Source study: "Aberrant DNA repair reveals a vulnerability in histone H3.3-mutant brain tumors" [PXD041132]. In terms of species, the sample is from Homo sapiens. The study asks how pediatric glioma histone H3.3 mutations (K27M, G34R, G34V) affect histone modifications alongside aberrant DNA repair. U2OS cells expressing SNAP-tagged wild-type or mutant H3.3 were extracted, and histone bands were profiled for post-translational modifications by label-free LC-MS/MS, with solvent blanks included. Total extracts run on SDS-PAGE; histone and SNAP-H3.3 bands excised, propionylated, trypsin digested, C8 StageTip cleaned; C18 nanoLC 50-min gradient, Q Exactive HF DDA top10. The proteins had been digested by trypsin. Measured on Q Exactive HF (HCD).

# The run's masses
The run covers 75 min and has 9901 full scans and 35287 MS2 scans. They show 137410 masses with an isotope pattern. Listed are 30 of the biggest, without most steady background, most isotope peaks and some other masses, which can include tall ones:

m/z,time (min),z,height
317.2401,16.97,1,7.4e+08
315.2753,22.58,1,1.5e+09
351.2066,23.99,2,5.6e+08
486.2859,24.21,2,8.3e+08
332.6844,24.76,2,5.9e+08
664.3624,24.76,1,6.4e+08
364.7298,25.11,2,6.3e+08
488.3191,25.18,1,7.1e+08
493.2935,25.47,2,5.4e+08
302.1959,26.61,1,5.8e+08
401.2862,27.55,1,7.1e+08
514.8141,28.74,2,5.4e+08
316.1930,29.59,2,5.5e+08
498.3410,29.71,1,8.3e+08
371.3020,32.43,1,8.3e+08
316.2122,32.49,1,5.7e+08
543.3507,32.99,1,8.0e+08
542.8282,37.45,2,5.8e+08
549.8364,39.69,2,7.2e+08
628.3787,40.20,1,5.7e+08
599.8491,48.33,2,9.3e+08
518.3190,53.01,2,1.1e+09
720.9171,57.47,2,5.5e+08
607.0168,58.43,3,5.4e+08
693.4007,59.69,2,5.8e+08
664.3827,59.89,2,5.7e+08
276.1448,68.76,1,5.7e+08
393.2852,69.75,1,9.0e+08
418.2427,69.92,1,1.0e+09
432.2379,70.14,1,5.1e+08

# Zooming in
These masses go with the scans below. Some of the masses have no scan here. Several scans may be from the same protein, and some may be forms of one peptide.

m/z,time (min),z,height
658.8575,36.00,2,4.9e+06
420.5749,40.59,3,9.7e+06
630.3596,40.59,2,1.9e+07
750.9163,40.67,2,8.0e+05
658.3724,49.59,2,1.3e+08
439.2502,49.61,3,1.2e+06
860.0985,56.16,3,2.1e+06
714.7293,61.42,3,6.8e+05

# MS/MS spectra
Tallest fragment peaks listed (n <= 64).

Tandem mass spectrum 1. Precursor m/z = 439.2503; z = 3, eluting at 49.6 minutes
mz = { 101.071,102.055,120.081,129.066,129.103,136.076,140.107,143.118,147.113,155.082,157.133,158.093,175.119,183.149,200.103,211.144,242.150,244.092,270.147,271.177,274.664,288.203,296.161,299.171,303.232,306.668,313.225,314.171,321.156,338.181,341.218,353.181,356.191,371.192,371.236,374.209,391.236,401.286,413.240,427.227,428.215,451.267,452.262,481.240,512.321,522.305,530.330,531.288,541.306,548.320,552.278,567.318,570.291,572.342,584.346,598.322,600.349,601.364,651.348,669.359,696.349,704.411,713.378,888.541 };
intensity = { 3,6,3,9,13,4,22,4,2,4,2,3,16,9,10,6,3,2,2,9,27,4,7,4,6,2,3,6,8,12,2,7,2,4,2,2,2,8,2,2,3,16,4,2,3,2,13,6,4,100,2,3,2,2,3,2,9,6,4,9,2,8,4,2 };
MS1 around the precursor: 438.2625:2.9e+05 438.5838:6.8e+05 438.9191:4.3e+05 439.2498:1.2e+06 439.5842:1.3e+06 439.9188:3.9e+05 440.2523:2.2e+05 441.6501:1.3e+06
Peak assignments: 175.119 (y1 +R); 338.181 (y2 +Y); 451.267 (y3 +L); 548.320 (y4 +P); 274.664 (y4++); 704.411 (y6 +GV); 129.066 (b2 +AG); 200.103 (b3 +A); 299.171 (b4 +V); 428.215 (b5 +E); 306.668 (b6++ +K(+56.03)); 669.359 (b7 +G); 158.093 (y1-NH3); 321.156 (y2-NH3); 531.288 (y4-NH3); 651.348 (b7-H2O); 101.071 (a2); 271.177 (a4); 183.149 (int PL-CO); 211.144 (int PL); 242.150 (int K(+56.03)G); 296.161 (int EK(+56.03)-H2O); 314.171 (int EK(+56.03)); 341.218 (int K(+56.03)GV); 353.181 (int EK(+56.03)G-H2O); 371.192 (int EK(+56.03)G); 374.209 (int PLY); 413.240 (int VEK(+56.03)); 102.055 (Imm-E); 136.076 (Imm-Y)
Top hit: AGAVEK(+56.03)GVPLYR [strong, 90%]

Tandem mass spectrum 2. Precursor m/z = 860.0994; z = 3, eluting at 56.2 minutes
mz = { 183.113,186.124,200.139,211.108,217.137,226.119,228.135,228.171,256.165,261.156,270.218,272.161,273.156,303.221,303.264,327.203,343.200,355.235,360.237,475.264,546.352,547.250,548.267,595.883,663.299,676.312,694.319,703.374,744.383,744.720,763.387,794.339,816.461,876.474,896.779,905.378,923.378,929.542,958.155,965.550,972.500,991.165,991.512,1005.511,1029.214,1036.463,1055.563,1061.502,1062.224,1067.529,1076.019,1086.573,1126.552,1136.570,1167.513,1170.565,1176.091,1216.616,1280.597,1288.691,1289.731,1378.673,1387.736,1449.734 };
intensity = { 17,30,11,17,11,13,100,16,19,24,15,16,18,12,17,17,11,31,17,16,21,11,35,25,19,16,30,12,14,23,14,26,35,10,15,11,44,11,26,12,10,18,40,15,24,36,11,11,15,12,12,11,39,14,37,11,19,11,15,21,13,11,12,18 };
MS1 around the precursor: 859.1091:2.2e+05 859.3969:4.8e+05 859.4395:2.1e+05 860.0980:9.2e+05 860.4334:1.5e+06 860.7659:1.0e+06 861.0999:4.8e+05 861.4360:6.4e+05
Peak assignments: 261.156 (y2 +NK); 548.267 (y5 +GTE); 663.299 (y6 +D); 794.339 (y7 +M); 923.378 (y8 +E); 1036.463 (y9 +I); 1167.513 (y10 +M); 1280.597 (y11 +L); 1076.019 (y18++); 1126.552 (y19++ +T); 1176.091 (y20++ +V); 228.135 (b2 +LN); 327.203 (b3 +V); 1055.563 (b9); 905.378 (y8-H2O); 211.108 (b2-NH3); 200.139 (a2)
Top hit: LNVTEQEKIDKLMIEMDGTENK [very strong, 99%]

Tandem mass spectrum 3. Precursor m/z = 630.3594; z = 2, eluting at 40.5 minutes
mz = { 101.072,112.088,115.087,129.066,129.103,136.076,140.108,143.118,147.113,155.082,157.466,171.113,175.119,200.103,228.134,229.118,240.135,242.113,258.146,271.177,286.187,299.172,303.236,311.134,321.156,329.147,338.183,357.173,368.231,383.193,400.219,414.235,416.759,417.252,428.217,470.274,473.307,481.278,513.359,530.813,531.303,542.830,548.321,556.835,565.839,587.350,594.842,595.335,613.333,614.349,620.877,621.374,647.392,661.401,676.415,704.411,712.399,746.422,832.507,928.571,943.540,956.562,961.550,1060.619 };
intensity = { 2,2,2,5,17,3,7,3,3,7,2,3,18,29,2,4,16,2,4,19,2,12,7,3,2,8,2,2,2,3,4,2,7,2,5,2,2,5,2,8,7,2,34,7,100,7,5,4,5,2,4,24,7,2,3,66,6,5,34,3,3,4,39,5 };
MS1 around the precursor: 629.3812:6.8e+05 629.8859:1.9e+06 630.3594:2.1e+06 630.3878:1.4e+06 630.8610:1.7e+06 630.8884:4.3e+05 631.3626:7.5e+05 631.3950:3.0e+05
Compared with scan 1, this peptide measures about 56.02 Da lighter. Shared peaks include that scan's b2, b3, b4, b5, y1, y2, y4 and y6. Shifted by that mass: that scan's b7 to 613.333.
Peak assignments: 175.119 (y1 +R); 338.183 (y2 +Y); 548.321 (y4 +PL); 647.392 (y5 +V); 704.411 (y6 +G); 832.507 (y7 +K); 416.759 (y7++); 961.550 (y8 +E); 481.278 (y8++); 1060.619 (y9 +V); 530.813 (y9++); 594.842 (y11++ +GA); 129.066 (b2 +AG); 200.103 (b3 +A); 299.172 (b4 +V); 428.217 (b5 +E); 613.333 (b7 +KG); 712.399 (b8 +V); 321.156 (y2-NH3); 943.540 (y8-H2O); 101.072 (a2); 271.177 (a4); 400.219 (a5); 143.118 (int AV-CO); 171.113 (int AV); 228.134 (int GAV); 229.118 (int VE); 240.135 (int EK-H2O); 258.146 (int EK); 414.235 (int VEKG); 112.088 (Imm-R-NH3); 136.076 (Imm-Y)
Top hit: AGAVEKGVPLYR [very strong, 99%]

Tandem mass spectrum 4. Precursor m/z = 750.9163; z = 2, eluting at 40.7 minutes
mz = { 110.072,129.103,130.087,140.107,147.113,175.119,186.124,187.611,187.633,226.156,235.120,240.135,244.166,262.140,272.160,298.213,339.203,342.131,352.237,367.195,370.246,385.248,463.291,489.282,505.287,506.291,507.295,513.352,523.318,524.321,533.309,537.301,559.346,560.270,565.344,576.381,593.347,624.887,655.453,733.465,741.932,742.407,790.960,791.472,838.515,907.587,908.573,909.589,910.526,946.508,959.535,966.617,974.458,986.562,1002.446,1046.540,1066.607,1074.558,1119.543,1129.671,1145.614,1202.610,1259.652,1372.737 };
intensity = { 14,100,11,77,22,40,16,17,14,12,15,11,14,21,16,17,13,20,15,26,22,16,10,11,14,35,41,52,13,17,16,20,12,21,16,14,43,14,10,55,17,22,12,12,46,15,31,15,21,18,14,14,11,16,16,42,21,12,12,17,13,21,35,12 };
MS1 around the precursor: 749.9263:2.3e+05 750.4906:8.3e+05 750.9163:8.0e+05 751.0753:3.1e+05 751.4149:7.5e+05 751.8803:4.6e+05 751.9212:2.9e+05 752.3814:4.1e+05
Peak assignments: 147.113 (y1 +K); 262.140 (y2 +D); 559.346 (y4 +K(+56.03)I); 1046.540 (y8); 1145.614 (y9 +V); 1259.652 (y10 +N); 1372.737 (y11 +L); 129.103 (y1-H2O); 130.087 (y1-NH3); 339.203 (b3-NH3); 742.407 (prec-NH3++)
Top hit: KLNVTEQEK(+56.03)IDK [weak, 40%]; else other [weak, 60%]

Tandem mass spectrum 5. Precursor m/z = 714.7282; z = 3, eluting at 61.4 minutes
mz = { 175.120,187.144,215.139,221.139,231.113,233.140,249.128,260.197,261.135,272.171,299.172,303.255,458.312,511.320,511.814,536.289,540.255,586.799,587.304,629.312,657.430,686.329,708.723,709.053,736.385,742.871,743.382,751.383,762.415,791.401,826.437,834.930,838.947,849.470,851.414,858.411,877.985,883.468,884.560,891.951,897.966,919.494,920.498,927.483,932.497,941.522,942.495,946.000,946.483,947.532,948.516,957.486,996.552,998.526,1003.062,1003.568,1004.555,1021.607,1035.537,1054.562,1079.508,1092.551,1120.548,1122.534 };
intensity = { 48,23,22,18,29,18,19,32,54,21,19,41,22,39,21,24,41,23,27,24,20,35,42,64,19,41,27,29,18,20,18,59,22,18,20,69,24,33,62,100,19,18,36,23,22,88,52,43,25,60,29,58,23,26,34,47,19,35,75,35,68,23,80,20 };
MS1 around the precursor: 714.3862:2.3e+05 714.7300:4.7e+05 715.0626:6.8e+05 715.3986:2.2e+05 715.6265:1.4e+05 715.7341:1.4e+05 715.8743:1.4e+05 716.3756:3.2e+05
Peak assignments: 260.197 (y2 +IK); 657.430 (y5 +K(+56.03)NV); 884.560 (y7 +NL); 1021.607 (y8 +H); 858.411 (b8); 957.486 (b9 +V); 1120.548 (b10 +Y); 629.312 (b11++ +H); 686.329 (b12++ +N); 742.871 (b13++ +L); 834.930 (b14++ +K(+56.03)); 891.951 (b15++ +N); 762.415 (y13-NH3++); 1092.551 (a10); 708.723 (prec-NH3+++); 709.053 (prec-NH3+++ isotope)
Top hit: EAMRIGAEVYHNLK(+56.03)NVIK via the M+1 peak [strong, 90%]

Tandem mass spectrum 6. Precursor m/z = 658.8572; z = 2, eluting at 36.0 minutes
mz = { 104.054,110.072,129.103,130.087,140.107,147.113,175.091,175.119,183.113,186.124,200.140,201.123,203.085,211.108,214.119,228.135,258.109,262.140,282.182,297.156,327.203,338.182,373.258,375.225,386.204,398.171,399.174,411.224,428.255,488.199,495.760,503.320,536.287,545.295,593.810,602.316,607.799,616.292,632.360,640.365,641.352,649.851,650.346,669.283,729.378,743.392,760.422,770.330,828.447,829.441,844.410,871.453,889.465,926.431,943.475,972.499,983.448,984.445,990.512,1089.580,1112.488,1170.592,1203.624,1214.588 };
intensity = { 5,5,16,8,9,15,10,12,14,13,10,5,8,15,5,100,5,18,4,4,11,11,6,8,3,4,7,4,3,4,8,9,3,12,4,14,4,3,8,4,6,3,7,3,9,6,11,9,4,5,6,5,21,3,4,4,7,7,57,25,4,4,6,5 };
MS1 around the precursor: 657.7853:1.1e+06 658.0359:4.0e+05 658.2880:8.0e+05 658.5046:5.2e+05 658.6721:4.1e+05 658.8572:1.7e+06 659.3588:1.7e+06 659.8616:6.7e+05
Relative to scan 2, this peptide measures about 1261.58 Da lighter. The peaks in common include scan 2's b2 and b3. Moved by the same mass, divided by the ion's charge: that scan's y19++ to 495.760 (y8++ here), y20++ to 545.295 (y9++ here).
Peak assignments: 147.113 (y1 +K); 262.140 (y2 +D); 375.225 (y3 +I); 503.320 (y4 +K); 632.360 (y5 +E); 760.422 (y6 +Q); 889.465 (y7 +E); 990.512 (y8 +T); 495.760 (y8++); 1089.580 (y9 +V); 545.295 (y9++); 1203.624 (y10 +N); 602.316 (y10++); 228.135 (b2 +LN); 327.203 (b3 +V); 428.255 (b4 +T); 129.103 (y1-H2O); 130.087 (y1-NH3); 743.392 (y6-NH3); 871.453 (y7-H2O); 972.499 (y8-H2O); 536.287 (y9-H2O++); 211.108 (b2-NH3); 411.224 (b4-NH3); 200.140 (a2); 649.851 (prec-H2O++); 650.346 (prec-NH3++); 183.113 (int VT-H2O); 186.124 (int NV-CO); 201.123 (int VT); 214.119 (int NV); 258.109 (int EQ); 386.204 (int QEK); 488.199 (int TEQE)
Top hit: LNVTEQEKIDK [very strong, 99%]
Looks chimeric with: MAEGGVTSEDYR [z=2] - 175.119 (y1); 203.085 (b2); 338.182 (y2); 669.283 (y5); 770.330 (y6); 983.448 (y9); 1112.488 (y10)

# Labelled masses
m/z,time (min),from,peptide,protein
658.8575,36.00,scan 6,LNVTEQEKIDK,ENO1
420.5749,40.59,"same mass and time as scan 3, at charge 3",AGAVEKGVPLYR,ENO1
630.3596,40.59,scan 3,AGAVEKGVPLYR,ENO1
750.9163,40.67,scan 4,KLNVTEQEK(+56.03)IDK (only a guess),"ENO1, if the peptide is right"
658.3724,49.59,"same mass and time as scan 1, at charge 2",AGAVEK(+56.03)GVPLYR,ENO1
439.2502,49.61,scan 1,AGAVEK(+56.03)GVPLYR,ENO1
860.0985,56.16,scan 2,LNVTEQEKIDKLMIEMDGTENK,ENO1
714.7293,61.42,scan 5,EAMRIGAEVYHNLK(+56.03)NVIK via the M+1 peak,ENO1

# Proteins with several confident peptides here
- Scans 1, 2, 3, 5 and 6: 4 peptides of Alpha-enolase (ENO1, P06733). These scans cover residues 82-103, 121-132 and 180-197 of its 434 residues. Scan 4 may belong here too.